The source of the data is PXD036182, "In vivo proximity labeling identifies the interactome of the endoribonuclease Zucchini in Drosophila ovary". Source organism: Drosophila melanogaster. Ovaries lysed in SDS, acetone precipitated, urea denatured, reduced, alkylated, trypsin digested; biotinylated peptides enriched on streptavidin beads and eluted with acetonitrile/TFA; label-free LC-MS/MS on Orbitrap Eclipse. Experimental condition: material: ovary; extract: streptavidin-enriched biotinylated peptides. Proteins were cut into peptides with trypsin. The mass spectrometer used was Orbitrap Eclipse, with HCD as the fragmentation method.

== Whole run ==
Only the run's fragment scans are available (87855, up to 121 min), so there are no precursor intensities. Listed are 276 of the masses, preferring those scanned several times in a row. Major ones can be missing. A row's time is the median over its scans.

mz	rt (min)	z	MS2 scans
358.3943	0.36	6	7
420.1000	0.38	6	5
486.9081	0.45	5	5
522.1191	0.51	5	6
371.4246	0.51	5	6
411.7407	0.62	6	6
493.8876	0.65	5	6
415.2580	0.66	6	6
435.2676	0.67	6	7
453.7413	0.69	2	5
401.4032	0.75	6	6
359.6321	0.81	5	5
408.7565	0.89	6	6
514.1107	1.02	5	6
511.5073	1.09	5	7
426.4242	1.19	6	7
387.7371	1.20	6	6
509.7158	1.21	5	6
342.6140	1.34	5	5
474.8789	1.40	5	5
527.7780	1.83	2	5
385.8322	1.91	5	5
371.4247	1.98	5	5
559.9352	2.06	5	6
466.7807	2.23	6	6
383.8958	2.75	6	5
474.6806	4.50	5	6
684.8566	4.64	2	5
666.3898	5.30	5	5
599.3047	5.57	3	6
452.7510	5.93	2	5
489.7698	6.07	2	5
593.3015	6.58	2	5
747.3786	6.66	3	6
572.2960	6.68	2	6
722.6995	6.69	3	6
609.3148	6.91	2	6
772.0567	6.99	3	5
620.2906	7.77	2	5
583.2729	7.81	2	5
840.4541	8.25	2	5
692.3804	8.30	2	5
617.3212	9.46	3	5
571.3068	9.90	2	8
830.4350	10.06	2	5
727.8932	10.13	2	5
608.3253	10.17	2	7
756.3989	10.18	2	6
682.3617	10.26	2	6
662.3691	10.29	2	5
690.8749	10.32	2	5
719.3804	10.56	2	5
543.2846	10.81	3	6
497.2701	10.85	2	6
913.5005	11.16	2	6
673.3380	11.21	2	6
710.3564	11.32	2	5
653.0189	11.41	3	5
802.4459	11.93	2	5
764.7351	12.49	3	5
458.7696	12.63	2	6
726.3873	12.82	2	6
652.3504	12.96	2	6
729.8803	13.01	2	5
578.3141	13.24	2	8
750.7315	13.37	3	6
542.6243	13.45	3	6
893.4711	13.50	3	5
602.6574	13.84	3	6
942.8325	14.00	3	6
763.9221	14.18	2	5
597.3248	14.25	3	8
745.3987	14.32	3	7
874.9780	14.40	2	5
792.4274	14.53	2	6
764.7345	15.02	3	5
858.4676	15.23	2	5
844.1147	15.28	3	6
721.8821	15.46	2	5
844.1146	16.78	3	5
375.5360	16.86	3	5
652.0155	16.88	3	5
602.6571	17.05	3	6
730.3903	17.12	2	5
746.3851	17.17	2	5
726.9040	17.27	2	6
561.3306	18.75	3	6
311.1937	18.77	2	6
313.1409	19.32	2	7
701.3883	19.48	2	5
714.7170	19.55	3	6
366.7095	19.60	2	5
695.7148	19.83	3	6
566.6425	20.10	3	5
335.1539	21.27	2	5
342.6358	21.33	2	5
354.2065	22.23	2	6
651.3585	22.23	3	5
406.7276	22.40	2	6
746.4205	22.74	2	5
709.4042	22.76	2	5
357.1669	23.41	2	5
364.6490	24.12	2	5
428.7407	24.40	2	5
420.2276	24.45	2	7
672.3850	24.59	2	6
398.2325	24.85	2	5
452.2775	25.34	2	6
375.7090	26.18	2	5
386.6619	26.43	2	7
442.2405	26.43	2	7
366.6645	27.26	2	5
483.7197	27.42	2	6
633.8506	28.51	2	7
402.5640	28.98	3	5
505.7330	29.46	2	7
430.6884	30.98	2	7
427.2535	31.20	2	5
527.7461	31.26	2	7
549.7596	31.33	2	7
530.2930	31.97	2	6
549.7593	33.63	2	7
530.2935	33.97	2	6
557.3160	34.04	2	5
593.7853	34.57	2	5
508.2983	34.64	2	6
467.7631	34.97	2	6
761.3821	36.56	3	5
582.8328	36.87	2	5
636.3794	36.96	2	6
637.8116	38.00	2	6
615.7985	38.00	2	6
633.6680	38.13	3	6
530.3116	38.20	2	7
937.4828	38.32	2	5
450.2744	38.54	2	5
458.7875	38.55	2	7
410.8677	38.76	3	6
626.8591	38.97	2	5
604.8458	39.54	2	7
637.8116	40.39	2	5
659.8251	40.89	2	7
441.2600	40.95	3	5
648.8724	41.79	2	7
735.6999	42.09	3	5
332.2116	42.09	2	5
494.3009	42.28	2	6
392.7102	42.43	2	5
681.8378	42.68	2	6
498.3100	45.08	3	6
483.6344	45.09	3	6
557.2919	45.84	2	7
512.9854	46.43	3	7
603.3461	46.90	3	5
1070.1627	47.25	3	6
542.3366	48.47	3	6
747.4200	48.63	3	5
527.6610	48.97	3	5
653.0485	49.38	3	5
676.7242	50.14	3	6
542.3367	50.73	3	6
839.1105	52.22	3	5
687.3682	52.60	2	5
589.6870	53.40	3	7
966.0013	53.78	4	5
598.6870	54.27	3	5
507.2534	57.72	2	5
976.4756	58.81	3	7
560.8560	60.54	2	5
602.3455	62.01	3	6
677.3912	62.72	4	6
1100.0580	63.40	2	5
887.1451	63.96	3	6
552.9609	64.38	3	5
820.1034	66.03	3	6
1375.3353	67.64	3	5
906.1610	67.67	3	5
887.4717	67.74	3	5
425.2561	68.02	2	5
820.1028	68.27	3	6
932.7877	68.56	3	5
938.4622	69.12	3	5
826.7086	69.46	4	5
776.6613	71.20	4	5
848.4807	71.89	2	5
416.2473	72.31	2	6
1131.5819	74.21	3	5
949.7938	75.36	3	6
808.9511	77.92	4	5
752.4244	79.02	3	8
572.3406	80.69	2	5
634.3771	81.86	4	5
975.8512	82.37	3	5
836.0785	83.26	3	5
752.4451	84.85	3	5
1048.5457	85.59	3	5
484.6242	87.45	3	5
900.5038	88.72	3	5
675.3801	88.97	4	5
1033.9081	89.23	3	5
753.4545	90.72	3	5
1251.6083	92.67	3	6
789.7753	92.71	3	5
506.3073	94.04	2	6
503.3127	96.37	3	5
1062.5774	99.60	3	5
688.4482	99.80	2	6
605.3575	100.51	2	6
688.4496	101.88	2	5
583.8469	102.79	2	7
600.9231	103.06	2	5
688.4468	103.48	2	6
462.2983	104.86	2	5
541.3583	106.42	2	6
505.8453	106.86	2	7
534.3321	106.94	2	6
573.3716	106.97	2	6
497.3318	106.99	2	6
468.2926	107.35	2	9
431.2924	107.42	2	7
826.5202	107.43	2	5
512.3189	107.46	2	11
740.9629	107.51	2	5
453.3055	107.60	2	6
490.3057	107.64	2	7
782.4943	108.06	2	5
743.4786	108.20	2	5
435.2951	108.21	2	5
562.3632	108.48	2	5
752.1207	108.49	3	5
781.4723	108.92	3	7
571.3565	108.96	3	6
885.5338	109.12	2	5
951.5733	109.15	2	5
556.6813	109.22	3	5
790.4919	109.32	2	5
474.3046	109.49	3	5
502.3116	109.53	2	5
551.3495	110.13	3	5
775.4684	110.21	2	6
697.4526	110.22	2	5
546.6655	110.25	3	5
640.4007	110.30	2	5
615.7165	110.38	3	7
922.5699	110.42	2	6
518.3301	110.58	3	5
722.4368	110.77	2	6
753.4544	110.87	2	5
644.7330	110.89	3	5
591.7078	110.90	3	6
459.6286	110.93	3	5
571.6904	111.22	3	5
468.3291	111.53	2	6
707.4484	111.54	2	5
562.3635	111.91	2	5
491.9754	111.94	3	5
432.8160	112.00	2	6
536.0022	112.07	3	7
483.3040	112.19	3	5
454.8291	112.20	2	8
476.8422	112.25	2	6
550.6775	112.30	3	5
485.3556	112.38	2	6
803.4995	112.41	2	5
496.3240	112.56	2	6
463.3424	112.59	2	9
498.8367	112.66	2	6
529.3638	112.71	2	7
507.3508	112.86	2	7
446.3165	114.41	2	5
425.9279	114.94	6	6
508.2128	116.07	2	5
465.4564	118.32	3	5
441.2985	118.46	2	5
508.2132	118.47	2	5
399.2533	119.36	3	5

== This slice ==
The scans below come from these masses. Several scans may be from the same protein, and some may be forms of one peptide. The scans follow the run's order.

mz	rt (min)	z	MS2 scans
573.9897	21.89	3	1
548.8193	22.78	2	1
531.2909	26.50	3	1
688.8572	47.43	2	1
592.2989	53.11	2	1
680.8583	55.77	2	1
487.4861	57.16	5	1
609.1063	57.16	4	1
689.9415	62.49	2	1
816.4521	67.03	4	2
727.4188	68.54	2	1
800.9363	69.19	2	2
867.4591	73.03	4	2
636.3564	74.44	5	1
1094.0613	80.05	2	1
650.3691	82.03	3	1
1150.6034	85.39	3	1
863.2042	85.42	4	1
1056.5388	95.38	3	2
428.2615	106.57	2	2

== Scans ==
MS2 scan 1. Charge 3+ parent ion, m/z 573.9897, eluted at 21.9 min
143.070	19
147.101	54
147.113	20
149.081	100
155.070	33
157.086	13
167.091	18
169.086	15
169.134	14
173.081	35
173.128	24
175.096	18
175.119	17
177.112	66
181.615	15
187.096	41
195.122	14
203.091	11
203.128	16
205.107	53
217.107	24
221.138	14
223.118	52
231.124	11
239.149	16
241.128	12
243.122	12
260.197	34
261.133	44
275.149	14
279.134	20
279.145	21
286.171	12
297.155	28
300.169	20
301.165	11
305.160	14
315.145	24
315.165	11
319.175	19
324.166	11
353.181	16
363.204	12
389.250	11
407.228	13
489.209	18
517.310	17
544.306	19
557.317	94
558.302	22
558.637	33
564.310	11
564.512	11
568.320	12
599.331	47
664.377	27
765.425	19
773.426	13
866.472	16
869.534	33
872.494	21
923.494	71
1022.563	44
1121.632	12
First choice: KFVSHVVGTTFQTIR [99%]
From: Eukaryotic translation initiation factor 3 subunit K (eIF3k, Q9W2D9)
Peak labels:
175.119	y1
300.169	b5^2
324.166	int VSH
389.250	y3
517.310	y4
568.320	parent-17^3
599.331	b5
664.377	y5
765.425	y6
773.426	b14^2
866.472	y7
923.494	y8
1022.563	y9
1121.632	y10

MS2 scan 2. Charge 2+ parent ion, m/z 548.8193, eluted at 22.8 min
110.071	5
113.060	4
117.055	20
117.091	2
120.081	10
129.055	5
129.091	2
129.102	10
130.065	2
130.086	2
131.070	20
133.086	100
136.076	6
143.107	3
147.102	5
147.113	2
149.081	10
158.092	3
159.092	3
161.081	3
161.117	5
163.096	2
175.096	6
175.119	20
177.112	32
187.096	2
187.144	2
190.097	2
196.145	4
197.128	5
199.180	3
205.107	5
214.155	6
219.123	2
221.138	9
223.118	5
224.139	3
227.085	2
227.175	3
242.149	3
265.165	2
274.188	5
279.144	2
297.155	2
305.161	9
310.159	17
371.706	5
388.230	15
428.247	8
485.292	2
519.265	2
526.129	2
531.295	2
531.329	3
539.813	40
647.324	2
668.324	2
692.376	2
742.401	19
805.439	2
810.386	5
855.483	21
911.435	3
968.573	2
First choice: QLLK(+226.08)NVR [90%]
From: Rhea, isoform B (rhea, Q9VSL8)
Peak labels:
158.092	y1-17
175.119	y1
214.155	a2
224.139	b2-18
242.149	b2
274.188	y2
371.706	y4^2
388.230	y3
428.247	y5^2
539.813	parent-18^2
692.376	b4-17
742.401	y4
805.439	b5-18
855.483	y5
968.573	y6

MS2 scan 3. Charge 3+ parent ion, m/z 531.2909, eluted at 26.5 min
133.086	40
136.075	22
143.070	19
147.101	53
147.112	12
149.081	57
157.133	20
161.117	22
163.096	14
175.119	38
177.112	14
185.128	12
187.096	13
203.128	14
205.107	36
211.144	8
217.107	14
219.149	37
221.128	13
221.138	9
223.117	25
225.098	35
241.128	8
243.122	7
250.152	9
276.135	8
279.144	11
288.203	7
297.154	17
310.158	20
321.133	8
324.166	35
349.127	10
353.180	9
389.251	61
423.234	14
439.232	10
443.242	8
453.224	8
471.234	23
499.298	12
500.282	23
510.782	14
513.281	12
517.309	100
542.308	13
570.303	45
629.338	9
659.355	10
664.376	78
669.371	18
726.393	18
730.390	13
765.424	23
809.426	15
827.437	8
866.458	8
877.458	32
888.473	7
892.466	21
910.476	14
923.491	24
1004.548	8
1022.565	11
Relative to scan 1, this peptide measures about 128.10 Da lighter. The peaks in common include that scan's y1, y3, y4, y5, y6, y8 and y9. Moved by the same mass: scan 1's b5 to 471.234 (b4 here).
First choice: FVSHVVGTTFQTIR [99%]
From: Eukaryotic translation initiation factor 3 subunit K (eIF3k, Q9W2D9)
Peak labels:
175.119	y1
219.149	a2
225.098	int SH
250.152	y4-18^2
276.135	int FQ
288.203	y2
324.166	int VSH
389.251	y3
423.234	int VSHV
443.242	a4
453.224	b4-18
471.234	b4
499.298	y4-18
500.282	y4-17
517.309	y4
542.308	a5
570.303	b5
664.376	y5
669.371	b6
726.393	b7
765.424	y6
809.426	b8-18
827.437	b8
910.476	b9-18
923.491	y8
1004.548	y9-18
1022.565	y9

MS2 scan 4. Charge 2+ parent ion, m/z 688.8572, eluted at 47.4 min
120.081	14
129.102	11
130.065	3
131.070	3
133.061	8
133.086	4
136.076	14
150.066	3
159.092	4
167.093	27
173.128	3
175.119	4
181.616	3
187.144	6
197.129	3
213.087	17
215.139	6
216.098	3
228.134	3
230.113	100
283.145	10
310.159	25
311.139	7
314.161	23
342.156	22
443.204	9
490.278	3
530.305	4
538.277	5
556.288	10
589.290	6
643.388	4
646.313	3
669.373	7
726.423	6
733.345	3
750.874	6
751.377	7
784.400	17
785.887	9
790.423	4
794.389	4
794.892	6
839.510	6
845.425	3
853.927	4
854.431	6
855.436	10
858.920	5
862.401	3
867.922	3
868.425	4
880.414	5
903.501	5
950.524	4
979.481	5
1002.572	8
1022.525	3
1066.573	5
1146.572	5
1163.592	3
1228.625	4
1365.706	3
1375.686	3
First choice: FYYLM(+15.99)IQLNR [90%]
From: GH11341p (Rpn5, Q9V3Z4)
Peak labels:
120.081	F immonium
136.076	Y immonium
175.119	y1
283.145	a2
311.139	b2
530.305	y4
643.388	y5
726.423	y6-64
790.423	y6
839.510	y7-64
903.501	y7
1002.572	y8-64
1066.573	y8

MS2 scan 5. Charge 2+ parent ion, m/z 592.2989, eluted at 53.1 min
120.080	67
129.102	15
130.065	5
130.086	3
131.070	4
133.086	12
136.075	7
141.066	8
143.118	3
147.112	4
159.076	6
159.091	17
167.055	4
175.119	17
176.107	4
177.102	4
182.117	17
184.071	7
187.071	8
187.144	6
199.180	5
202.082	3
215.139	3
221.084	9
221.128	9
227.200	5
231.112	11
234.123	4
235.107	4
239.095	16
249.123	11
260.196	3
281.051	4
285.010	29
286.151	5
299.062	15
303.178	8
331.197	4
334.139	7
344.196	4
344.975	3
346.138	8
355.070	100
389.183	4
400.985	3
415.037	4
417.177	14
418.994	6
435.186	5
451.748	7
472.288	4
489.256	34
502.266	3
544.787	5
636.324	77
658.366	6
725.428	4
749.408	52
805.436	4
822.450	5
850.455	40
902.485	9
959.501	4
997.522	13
First choice: ADFTLFWQR [99%]
From: Eukaryotic translation initiation factor 3 subunit K (eIF3k, Q9W2D9)
Peak labels:
120.080	F immonium
159.076	a2
159.091	W immonium
175.119	y1
187.071	b2
187.144	int TL-28
215.139	int TL
221.128	int FT-28
231.112	int FT-18
249.123	int FT
286.151	y2-17
303.178	y2
334.139	b3
417.177	b4-18
435.186	b4
489.256	y3
636.324	y4
749.408	y5
850.455	y6
997.522	y7

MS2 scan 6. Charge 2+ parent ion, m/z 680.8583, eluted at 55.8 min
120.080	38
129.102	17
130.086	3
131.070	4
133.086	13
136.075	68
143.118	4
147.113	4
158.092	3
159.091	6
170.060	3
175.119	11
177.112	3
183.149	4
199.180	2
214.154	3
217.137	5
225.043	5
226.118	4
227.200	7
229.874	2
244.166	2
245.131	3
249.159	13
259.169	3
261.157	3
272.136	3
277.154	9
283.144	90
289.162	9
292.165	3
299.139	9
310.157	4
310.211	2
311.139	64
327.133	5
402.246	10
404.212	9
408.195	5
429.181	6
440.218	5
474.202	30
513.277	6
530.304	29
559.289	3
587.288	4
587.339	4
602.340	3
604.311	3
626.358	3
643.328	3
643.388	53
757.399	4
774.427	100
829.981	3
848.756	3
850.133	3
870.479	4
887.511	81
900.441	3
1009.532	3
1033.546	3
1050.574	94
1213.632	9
Against scan 4, this peptide measures about 16.00 Da lighter. Recurring here: that scan's b2, y1, y4 and y5. Moved by the same mass: that scan's y6 to 774.427, y7 to 887.511, y8 to 1050.574.
First choice: FYYLMIQLNR [99%]
From: GH11341p (Rpn5, Q9V3Z4)
Peak labels:
120.080	F immonium
136.075	Y immonium
158.092	y1-17
175.119	y1
217.137	int LM-28
245.131	int LM
249.159	int YL-28
272.136	y2-17
277.154	int YL
283.144	a2
289.162	y2
299.139	int YY-28
311.139	b2
327.133	int YY
402.246	y3
408.195	int YLM
440.218	int YYL
474.202	b3
513.277	y4-17
530.304	y4
559.289	a4
587.288	b4
626.358	y5-17
643.388	y5
757.399	y6-17
774.427	y6
870.479	y7-17
887.511	y7
1033.546	y8-17
1050.574	y8
1213.632	y9

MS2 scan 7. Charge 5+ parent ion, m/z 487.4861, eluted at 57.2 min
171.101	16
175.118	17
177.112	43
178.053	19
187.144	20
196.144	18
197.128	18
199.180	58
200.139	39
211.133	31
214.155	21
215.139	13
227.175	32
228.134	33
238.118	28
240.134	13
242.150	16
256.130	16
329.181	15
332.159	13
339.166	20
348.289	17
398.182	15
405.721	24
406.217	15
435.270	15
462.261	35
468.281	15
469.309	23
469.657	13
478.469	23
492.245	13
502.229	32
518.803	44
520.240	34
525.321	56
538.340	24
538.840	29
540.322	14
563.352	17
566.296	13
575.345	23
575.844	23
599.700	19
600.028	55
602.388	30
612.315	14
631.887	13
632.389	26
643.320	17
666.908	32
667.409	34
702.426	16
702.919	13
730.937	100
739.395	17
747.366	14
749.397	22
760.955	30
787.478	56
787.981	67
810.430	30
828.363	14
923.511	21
First choice: YPASTVQILGAEKALFRALKTR [99%]
From: Nucleolar protein 56 (Nop56, Q8IGT5)
Peak labels:
175.118	y1
238.118	int PAS-18
242.150	int LGA
256.130	int PAS
329.181	int TVQ
332.159	b3
492.245	a5
502.229	b5-18
520.240	b5
525.321	y14^3
538.340	y9^2
538.840	y9^2+i
602.388	y10^2
666.908	y11^2
667.409	y11^2+i
702.426	y12^2
730.937	y13^2
747.366	b7
787.478	y14^2
787.981	y14^2+i
923.511	b17^2

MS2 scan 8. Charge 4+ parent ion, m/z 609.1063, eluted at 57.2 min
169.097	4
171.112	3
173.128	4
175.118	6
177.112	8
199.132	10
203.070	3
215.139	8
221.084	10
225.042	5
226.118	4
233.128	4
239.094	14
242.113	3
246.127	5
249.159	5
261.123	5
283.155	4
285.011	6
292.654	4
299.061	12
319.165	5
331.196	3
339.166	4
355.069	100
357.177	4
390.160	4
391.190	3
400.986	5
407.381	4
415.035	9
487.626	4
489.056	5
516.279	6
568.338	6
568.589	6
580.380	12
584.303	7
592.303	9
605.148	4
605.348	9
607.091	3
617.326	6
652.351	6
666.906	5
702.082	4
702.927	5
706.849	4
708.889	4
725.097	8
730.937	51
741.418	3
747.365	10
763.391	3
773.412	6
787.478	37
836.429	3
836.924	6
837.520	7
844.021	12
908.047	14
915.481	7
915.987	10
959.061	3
Same neutral mass as scan 7, at another charge and at about the same time. The peaks in common include scan 7's b7, y1, y11^2, y13^2 and y14^2.
First choice: YPASTVQILGAEKALFRALKTR [90%]
From: Nucleolar protein 56 (Nop56, Q8IGT5)
Peak labels:
175.118	y1
233.128	a2
261.123	b2
357.177	int PAST
487.626	y13^3
568.338	y21^4
568.589	y21^4+i
584.303	int PASTVQ
666.906	y11^2
725.097	y20^3
730.937	y13^2
747.365	b7
787.478	y14^2
844.021	y15^2
908.047	y16^2

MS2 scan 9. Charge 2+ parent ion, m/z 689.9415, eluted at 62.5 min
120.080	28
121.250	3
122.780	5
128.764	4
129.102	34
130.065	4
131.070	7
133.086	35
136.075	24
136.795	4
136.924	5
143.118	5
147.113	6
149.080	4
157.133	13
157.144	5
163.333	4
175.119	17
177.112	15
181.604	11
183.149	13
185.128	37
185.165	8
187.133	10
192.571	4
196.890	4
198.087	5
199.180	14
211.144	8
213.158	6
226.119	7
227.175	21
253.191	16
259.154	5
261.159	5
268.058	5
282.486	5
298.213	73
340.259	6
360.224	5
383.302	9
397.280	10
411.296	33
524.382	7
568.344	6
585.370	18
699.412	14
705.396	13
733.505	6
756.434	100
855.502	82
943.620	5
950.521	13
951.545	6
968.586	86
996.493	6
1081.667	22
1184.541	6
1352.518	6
First choice: ALLILVGNPVTLR [99%]
From: LD34829p (Mov10, Q8MRI1)
Peak labels:
157.133	a2
175.119	y1
185.128	b2
185.165	int LV-28
199.180	int LL-28
213.158	int LV
227.175	int LL
298.213	b3
340.259	int LLI
383.302	a4
411.296	b4
524.382	b5
568.344	y5-17
585.370	y5
699.412	y6
756.434	y7
855.502	y8
968.586	y9
1081.667	y10

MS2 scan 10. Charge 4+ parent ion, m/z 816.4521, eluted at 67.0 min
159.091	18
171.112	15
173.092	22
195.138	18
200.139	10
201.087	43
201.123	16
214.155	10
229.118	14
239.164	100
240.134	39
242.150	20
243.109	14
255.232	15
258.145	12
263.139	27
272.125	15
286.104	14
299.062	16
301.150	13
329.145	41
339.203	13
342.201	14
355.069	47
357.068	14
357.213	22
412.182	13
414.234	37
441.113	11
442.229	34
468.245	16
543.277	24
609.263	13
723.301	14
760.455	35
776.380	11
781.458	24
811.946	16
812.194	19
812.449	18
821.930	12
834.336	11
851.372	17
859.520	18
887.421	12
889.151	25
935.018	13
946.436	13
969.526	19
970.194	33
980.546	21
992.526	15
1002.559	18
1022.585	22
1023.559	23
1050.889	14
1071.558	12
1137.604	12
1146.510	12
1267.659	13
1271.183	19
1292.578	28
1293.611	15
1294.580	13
First choice: EKVELILEQMRLC(+57.02)LLKEDYVSTQIIAK [90%]
From: GH11341p (Rpn5, Q9V3Z4)
Peak labels:
200.139	y2-18
201.123	y2-17
240.134	b2-18
258.145	b2
339.203	b3-18
342.201	int VEL
357.213	b3
468.245	b4-18
760.455	y7
811.946	parent-18^4
812.194	parent-17^4
812.449	parent-17^4+i
821.930	b13^2
859.520	y8
935.018	b15^2
969.526	y24^3
1002.559	y25^3
1022.585	y9
1137.604	y10
1267.659	y21-17^2

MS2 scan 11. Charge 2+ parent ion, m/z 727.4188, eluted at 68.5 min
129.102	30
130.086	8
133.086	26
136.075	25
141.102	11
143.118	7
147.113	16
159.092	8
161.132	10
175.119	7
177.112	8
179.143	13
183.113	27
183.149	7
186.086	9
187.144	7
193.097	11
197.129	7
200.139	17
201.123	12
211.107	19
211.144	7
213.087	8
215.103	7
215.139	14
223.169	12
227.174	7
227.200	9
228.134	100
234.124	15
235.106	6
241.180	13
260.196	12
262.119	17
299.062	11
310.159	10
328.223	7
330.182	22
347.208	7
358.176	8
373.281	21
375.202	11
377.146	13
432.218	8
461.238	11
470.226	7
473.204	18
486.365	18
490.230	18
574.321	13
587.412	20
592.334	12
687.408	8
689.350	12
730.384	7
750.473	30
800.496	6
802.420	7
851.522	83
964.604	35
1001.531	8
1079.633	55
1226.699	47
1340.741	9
First choice: LNFDITYTILLK [99%]
From: Eukaryotic translation initiation factor 3 subunit K (eIF3k, Q9W2D9)
Peak labels:
129.102	y1-18
130.086	y1-17
136.075	Y immonium
147.113	y1
187.144	int IT-28
197.129	int IT-18
200.139	a2
211.107	b2-17
215.139	int IT
227.174	int IL
228.134	b2
234.124	int NF-28
260.196	y2
262.119	int NF
328.223	int TIL
347.208	a3
358.176	b3-17
373.281	y3
375.202	b3
377.146	int NFD
473.204	b4-17
486.365	y4
490.230	b4
587.412	y5
750.473	y6
851.522	y7
964.604	y8
1079.633	y9
1226.699	y10
1340.741	y11

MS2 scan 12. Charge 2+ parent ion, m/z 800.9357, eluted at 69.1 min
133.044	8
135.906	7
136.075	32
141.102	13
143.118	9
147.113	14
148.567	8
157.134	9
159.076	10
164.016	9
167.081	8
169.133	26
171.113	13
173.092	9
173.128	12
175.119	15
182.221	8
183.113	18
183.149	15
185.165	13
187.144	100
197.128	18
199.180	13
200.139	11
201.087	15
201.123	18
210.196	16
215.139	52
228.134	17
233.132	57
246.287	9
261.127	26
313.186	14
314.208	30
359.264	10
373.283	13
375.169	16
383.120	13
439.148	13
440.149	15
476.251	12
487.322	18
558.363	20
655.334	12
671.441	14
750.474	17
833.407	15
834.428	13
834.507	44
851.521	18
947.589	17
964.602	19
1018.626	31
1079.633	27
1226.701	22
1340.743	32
Relative to scan 11, the neutral mass is about 147.03 Da heavier. Shared peaks include that scan's y1, y3, y6, y7, y8, y9, y10 and y11. Moved by the same mass: that scan's b2 to 375.169 (b3 here).
First choice: M(+15.99)LNFDITYTILLK [99%]
From: Eukaryotic translation initiation factor 3 subunit K (eIF3k, Q9W2D9)
Peak labels:
136.075	Y immonium
147.113	y1
197.128	b2-64
233.132	a2
261.127	b2
373.283	y3
375.169	b3
750.474	y6
851.521	y7
964.602	y8
1079.633	y9
1226.701	y10
1340.743	y11

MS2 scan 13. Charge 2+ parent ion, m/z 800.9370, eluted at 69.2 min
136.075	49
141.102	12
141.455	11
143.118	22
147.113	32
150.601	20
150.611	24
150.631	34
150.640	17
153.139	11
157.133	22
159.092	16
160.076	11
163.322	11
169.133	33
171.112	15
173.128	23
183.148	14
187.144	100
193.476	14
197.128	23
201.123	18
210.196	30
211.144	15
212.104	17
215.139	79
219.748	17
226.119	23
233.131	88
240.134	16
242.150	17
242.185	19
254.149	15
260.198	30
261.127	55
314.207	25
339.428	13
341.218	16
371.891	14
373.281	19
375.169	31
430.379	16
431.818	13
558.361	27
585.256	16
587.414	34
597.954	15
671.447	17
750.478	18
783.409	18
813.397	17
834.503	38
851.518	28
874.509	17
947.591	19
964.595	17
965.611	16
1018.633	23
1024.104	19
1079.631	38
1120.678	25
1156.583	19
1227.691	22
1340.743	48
The same precursor as scan 12 and at about the same time. The peaks in common include scan 12's b3, y1, y3, y6, y7, y8, y9 and y11.
First choice: M(+15.99)LNFDITYTILLK [99%]
From: Eukaryotic translation initiation factor 3 subunit K (eIF3k, Q9W2D9)
Peak labels:
136.075	Y immonium
147.113	y1
197.128	b2-64
233.131	a2
242.185	y2-18
260.198	y2
261.127	b2
373.281	y3
375.169	b3
587.414	y5
750.478	y6
834.503	y7-17
851.518	y7
947.591	y8-17
964.595	y8
1079.631	y9
1340.743	y11

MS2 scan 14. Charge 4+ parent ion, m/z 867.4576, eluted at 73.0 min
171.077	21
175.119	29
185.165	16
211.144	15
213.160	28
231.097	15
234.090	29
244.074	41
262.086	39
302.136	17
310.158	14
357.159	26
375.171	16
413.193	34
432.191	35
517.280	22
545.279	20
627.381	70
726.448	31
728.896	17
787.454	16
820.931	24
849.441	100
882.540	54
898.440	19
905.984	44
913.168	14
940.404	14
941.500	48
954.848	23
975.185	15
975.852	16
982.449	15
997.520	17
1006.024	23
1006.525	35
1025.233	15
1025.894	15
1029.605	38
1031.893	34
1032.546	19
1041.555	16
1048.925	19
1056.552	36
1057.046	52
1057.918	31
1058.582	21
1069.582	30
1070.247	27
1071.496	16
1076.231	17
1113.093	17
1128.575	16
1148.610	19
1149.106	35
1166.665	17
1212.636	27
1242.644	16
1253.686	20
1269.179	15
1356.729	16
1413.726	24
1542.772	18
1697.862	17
First choice: C(+57.02)TLGIADAKLGAAITEAIGVQC(+57.02)SHFGVVPEILR [99%]
From: Nucleolar protein 56 (Nop56, Q8IGT5)
Peak labels:
175.119	y1
231.097	int TE
234.090	a2
244.074	b2-18
262.086	b2
302.136	int TEA
357.159	b3-18
375.171	b3
432.191	b4
517.280	a5
545.279	b5
627.381	y5
726.448	y6
728.896	b15^2
820.931	y14^2
849.441	y15^2
882.540	y8
905.984	y16^2
941.500	y17^2
997.520	y18-17^2
1006.024	y18^2
1006.525	y18^2+i
1029.605	y9
1056.552	y19^2
1057.046	y19^2+i
1113.093	y20^2
1148.610	y21^2
1149.106	y21^2+i
1166.665	y10
1212.636	y23^2
1242.644	b13
1253.686	y11
1269.179	y24^2
1413.726	y12
1697.862	y15

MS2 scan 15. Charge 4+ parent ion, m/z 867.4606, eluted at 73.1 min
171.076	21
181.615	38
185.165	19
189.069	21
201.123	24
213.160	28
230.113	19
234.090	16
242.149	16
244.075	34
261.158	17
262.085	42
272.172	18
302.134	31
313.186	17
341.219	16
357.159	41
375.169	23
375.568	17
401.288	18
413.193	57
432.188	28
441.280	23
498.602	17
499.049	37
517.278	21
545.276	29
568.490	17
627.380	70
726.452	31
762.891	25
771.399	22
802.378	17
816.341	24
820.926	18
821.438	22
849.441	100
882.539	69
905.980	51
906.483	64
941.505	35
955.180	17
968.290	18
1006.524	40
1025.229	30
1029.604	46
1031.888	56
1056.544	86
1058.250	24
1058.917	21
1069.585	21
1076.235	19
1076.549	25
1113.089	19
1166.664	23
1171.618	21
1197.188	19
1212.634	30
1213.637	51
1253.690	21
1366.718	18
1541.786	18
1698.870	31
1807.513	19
The same precursor as scan 14 and at about the same time. The peaks in common include that scan's y11, y14^2, y15^2, y16^2, y17^2, y19^2, y20^2 and y23^2.
First choice: C(+57.02)TLGIADAKLGAAITEAIGVQC(+57.02)SHFGVVPEILR [99%]
From: Nucleolar protein 56 (Nop56, Q8IGT5)
Peak labels:
234.090	a2
242.149	int GIA
244.075	b2-18
262.085	b2
302.134	int TEA
313.186	int LGAA
341.219	int AIGV
357.159	b3-18
375.169	b3
401.288	y3
432.188	b4
517.278	a5
545.276	b5
627.380	y5
726.452	y6
762.891	y13-17^2
771.399	y13^2
802.378	b8
820.926	y14^2
849.441	y15^2
882.539	y8
905.980	y16^2
906.483	y16^2+i
941.505	y17^2
1029.604	y9
1056.544	y19^2
1113.089	y20^2
1166.664	y10
1171.618	b12
1212.634	y23^2
1253.690	y11
1541.786	y13

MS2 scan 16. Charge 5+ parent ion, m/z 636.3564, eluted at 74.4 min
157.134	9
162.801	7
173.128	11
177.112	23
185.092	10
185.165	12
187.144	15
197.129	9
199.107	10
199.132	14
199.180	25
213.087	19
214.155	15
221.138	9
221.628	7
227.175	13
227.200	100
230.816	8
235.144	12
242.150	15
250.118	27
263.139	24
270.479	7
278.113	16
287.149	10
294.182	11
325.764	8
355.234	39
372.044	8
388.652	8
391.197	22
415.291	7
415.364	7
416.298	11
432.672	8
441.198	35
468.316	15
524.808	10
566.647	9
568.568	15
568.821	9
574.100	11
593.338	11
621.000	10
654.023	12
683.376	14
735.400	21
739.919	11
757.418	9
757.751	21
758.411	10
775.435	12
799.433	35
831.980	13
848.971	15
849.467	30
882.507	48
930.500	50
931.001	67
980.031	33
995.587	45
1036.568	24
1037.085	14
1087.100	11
First choice: LLQLPDIDPTLVYVQYMKFARRAEGIK [90%]
From: Protein suppressor of forked (su(f), P25991)
Peak labels:
199.180	a2
227.175	b2
355.234	b3
391.197	int YVQ
441.198	int PDID
468.316	b4
735.400	y12^2
757.418	y19^3
757.751	y19^3+i
799.433	y13^2
848.971	y14^2
849.467	y14^2+i
930.500	y15^2
931.001	y15^2+i
980.031	y16^2
1036.568	y17^2
1087.100	y18^2

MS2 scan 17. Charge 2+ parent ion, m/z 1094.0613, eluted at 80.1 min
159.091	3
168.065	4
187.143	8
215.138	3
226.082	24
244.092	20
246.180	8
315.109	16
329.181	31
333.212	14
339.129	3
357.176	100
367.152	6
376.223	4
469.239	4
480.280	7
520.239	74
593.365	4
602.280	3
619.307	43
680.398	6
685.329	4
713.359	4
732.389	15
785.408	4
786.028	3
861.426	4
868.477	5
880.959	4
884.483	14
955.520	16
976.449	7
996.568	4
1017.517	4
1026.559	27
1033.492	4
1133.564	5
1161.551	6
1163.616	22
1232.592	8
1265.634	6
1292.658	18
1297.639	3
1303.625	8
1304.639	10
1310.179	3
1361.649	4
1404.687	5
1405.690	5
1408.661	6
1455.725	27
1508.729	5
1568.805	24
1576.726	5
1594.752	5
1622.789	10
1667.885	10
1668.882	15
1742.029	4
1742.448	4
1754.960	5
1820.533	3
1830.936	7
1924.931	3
First choice: (+42.01)-SNLYVLYEHAAGFSLFSVK [99%]
From: Nucleolar protein 56 (Nop56, Q8IGT5)
Peak labels:
226.082	b2-18
244.092	b2
246.180	y2
329.181	a3
333.212	y3
357.176	b3
376.223	int LYV
480.280	y4
520.239	b4
593.365	y5
602.280	b5-17
619.307	b5
680.398	y6
732.389	b6
884.483	y8
955.520	y9
1026.559	y10
1133.564	a9
1161.551	b9
1163.616	y11
1232.592	b10
1292.658	y12
1303.625	b11
1304.639	b11+i
1455.725	y13
1568.805	y14
1576.726	b14-18
1594.752	b14
1667.885	y15
1668.882	y15+i
1830.936	y16

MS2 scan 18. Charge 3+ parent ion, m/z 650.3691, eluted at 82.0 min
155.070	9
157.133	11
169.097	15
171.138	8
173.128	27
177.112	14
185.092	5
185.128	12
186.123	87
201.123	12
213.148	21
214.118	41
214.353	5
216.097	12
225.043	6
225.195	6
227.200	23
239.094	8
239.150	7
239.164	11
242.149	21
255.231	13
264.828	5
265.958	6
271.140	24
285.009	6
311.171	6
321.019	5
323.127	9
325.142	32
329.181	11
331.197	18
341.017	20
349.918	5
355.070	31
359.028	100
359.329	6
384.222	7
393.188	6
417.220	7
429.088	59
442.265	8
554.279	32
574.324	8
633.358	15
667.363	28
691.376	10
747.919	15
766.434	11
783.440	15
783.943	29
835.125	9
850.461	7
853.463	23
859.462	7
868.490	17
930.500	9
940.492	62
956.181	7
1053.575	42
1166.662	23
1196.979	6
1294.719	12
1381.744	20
First choice: NVGIALSQLLSSVLHNQR [99%]
From: Rhea, isoform B (rhea, Q9VSL8)
Peak labels:
157.133	int IA-28
173.128	int LS-28
185.128	int IA
186.123	a2
201.123	int LS
214.118	b2
216.097	int SQ
242.149	int QL
271.140	b3
311.171	int LSQ-18
329.181	int LSQ
384.222	b4
417.220	y3
442.265	int LSQL
554.279	y4
667.363	y5
691.376	y12^2
747.919	y13^2
766.434	y6
783.440	b8
853.463	y7
868.490	y16^2
940.492	y8
1053.575	y9
1166.662	y10
1294.719	y11
1381.744	y12

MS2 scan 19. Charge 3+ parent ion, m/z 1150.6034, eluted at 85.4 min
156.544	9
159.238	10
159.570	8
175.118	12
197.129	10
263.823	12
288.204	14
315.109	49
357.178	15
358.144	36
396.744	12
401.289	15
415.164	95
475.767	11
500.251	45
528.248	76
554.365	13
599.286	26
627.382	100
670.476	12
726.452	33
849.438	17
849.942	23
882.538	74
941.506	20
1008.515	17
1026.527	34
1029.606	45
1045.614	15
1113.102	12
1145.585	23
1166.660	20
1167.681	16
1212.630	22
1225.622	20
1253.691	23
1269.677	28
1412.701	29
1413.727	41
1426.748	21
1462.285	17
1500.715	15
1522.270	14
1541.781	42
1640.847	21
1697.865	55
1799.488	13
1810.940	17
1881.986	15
Compared with scan 14, this peptide measures about 17.01 Da lighter. The peaks in common include that scan's y10, y11, y12, y15, y15^2, y17^2, y20^2 and y23^2. Moved by the same mass: that scan's b13 to 1225.622.
First choice: C(+39.99)TLGIADAKLGAAITEAIGVQC(+57.02)SHFGVVPEILR [70%]; else anything else [30%]
From: Nucleolar protein 56 (Nop56, Q8IGT5), if the peptide is right
Peak labels:
175.118	y1
197.129	int VP
288.204	y2
357.178	int GIAD
358.144	b3
401.289	y3
415.164	b4
500.251	a5
528.248	b5
599.286	b6
627.382	y5
726.452	y6
849.438	y15^2
849.942	y15^2+i
882.538	y8
941.506	y17^2
1008.515	b10-18
1026.527	b10
1029.606	y9
1113.102	y20^2
1166.660	y10
1212.630	y23^2
1225.622	b13
1253.691	y11
1413.727	y12
1541.781	y13
1640.847	y14
1697.865	y15
1810.940	y16
1881.986	y17

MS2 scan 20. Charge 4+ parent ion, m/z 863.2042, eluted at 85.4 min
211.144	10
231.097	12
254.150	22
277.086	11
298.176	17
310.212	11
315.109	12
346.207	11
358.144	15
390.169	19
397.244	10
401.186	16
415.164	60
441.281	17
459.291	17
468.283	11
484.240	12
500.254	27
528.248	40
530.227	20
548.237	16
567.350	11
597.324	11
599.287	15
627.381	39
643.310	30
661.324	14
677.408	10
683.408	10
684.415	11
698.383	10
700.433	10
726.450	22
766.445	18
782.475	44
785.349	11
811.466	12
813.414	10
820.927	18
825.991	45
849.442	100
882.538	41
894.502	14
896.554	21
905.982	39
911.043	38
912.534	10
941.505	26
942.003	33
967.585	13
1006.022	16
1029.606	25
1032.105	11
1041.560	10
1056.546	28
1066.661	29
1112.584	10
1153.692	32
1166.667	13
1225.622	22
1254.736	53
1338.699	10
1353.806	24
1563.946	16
Against scan 14, the neutral mass is about 17.01 Da lighter. Recurring here: that scan's y9, y10, y14^2, y15^2, y16^2, y17^2, y18^2 and y19^2. Moved by the same mass: that scan's b13 to 1225.622.
First choice: C(+39.99)TLGIADAKLGAAITEAIGVQC(+57.02)SHFGVVPEILR [70%]; else anything else [30%]
From: Nucleolar protein 56 (Nop56, Q8IGT5), if the peptide is right
Peak labels:
358.144	b3
415.164	b4
500.254	a5
528.248	b5
599.287	b6
627.381	y5
726.450	y6
785.349	b8
820.927	y14^2
849.442	y15^2
882.538	y8
905.982	y16^2
941.505	y17^2
942.003	y17^2+i
1006.022	y18^2
1029.606	y9
1056.546	y19^2
1166.667	y10
1225.622	b13
1338.699	b14

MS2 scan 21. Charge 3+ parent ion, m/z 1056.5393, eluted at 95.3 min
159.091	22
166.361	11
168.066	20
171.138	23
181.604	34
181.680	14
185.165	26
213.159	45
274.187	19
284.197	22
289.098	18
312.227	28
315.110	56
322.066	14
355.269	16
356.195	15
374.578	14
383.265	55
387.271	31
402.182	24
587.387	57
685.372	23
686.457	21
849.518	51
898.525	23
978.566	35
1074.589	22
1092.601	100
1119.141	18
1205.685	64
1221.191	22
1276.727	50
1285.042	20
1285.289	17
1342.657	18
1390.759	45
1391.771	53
First choice: VLVAIC(+57.02)QIC(+57.02)FDASNWNALNEYVSLLVR [99%]
From: GH11341p (Rpn5, Q9V3Z4)
Peak labels:
159.091	W immonium
185.165	a2
213.159	b2
274.187	y2
284.197	int LVA
289.098	int C(+57.02)Q
312.227	b3
355.269	a4
383.265	b4
387.271	y3
402.182	int IC(+57.02)Q
587.387	y5
686.457	y6
849.518	y7
978.566	y8
1074.589	y9-18
1092.601	y9
1205.685	y10
1276.727	y11
1390.759	y12
1391.771	y12+i

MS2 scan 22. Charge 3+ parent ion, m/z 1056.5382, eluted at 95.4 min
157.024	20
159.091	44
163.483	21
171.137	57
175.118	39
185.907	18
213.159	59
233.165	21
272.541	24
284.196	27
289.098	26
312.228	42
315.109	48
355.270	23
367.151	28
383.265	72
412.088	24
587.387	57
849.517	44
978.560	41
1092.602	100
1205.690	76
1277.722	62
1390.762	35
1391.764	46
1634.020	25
Same precursor as scan 21 and at about the same time. Shared peaks include scan 21's b3, b4, y5, y7, y8, y9, y10 and y12.
First choice: VLVAIC(+57.02)QIC(+57.02)FDASNWNALNEYVSLLVR [90%]
From: GH11341p (Rpn5, Q9V3Z4)
Peak labels:
159.091	W immonium
175.118	y1
213.159	b2
284.196	int LVA
289.098	int C(+57.02)Q
312.228	b3
355.270	a4
383.265	b4
587.387	y5
849.517	y7
978.560	y8
1092.602	y9
1205.690	y10
1390.762	y12
1391.764	y12+i

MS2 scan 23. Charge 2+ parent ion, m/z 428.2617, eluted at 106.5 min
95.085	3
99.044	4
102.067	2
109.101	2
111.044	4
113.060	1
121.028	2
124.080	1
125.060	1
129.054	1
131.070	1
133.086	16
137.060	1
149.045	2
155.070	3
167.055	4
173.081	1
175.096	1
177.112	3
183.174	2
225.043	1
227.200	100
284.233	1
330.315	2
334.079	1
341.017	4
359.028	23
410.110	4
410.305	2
First choice: no confident match

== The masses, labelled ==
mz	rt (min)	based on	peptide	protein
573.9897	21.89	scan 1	KFVSHVVGTTFQTIR	eIF3k
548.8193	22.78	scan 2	QLLK(+226.08)NVR	rhea
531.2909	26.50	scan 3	FVSHVVGTTFQTIR	eIF3k
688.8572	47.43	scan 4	FYYLM(+15.99)IQLNR	Rpn5
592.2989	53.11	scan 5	ADFTLFWQR	eIF3k
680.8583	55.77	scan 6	FYYLMIQLNR	Rpn5
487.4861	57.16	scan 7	YPASTVQILGAEKALFRALKTR	Nop56
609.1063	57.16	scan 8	YPASTVQILGAEKALFRALKTR	Nop56
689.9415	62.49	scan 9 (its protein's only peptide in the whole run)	ALLILVGNPVTLR	Mov10 (rests on one peptide)
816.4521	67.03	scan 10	EKVELILEQMRLC(+57.02)LLKEDYVSTQIIAK	Rpn5
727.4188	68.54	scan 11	LNFDITYTILLK	eIF3k
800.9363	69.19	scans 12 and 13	M(+15.99)LNFDITYTILLK	eIF3k
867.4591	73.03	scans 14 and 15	C(+57.02)TLGIADAKLGAAITEAIGVQC(+57.02)SHFGVVPEILR	Nop56
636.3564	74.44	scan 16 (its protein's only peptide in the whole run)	LLQLPDIDPTLVYVQYMKFARRAEGIK	su(f) (rests on one peptide)
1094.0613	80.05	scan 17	(+42.01)-SNLYVLYEHAAGFSLFSVK	Nop56
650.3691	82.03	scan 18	NVGIALSQLLSSVLHNQR	rhea
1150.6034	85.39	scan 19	C(+39.99)TLGIADAKLGAAITEAIGVQC(+57.02)SHFGVVPEILR (uncertain)	Nop56, if the peptide is right
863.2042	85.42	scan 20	C(+39.99)TLGIADAKLGAAITEAIGVQC(+57.02)SHFGVVPEILR (uncertain)	Nop56, if the peptide is right
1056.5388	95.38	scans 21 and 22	VLVAIC(+57.02)QIC(+57.02)FDASNWNALNEYVSLLVR	Rpn5
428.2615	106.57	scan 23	not assigned	-

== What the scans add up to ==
- Scans 1, 3, 5, 11, 12 and 13: 5 peptides of Eukaryotic translation initiation factor 3 subunit K (eIF3k, Q9W2D9). These scans cover residues 64-76, 116-124 and 144-158 of its 222 residues.
- Scans 2 and 18: 2 peptides of Rhea, isoform B (rhea, Q9VSL8). These scans cover residues 1115-1132 and 2525-2531 of its 2836 residues.
- Scans 4, 6, 10, 21 and 22: 3 peptides of GH11341p (Rpn5, Q9V3Z4). These scans cover residues 66-92, 181-207 and 226-235 of its 502 residues.
- Scans 7, 8, 14, 15 and 17: 3 peptides of Nucleolar protein 56 (Nop56, Q8IGT5). These scans cover residues 2-20, 92-124 and 322-343 of its 496 residues. Scans 19 and 20 may belong here too.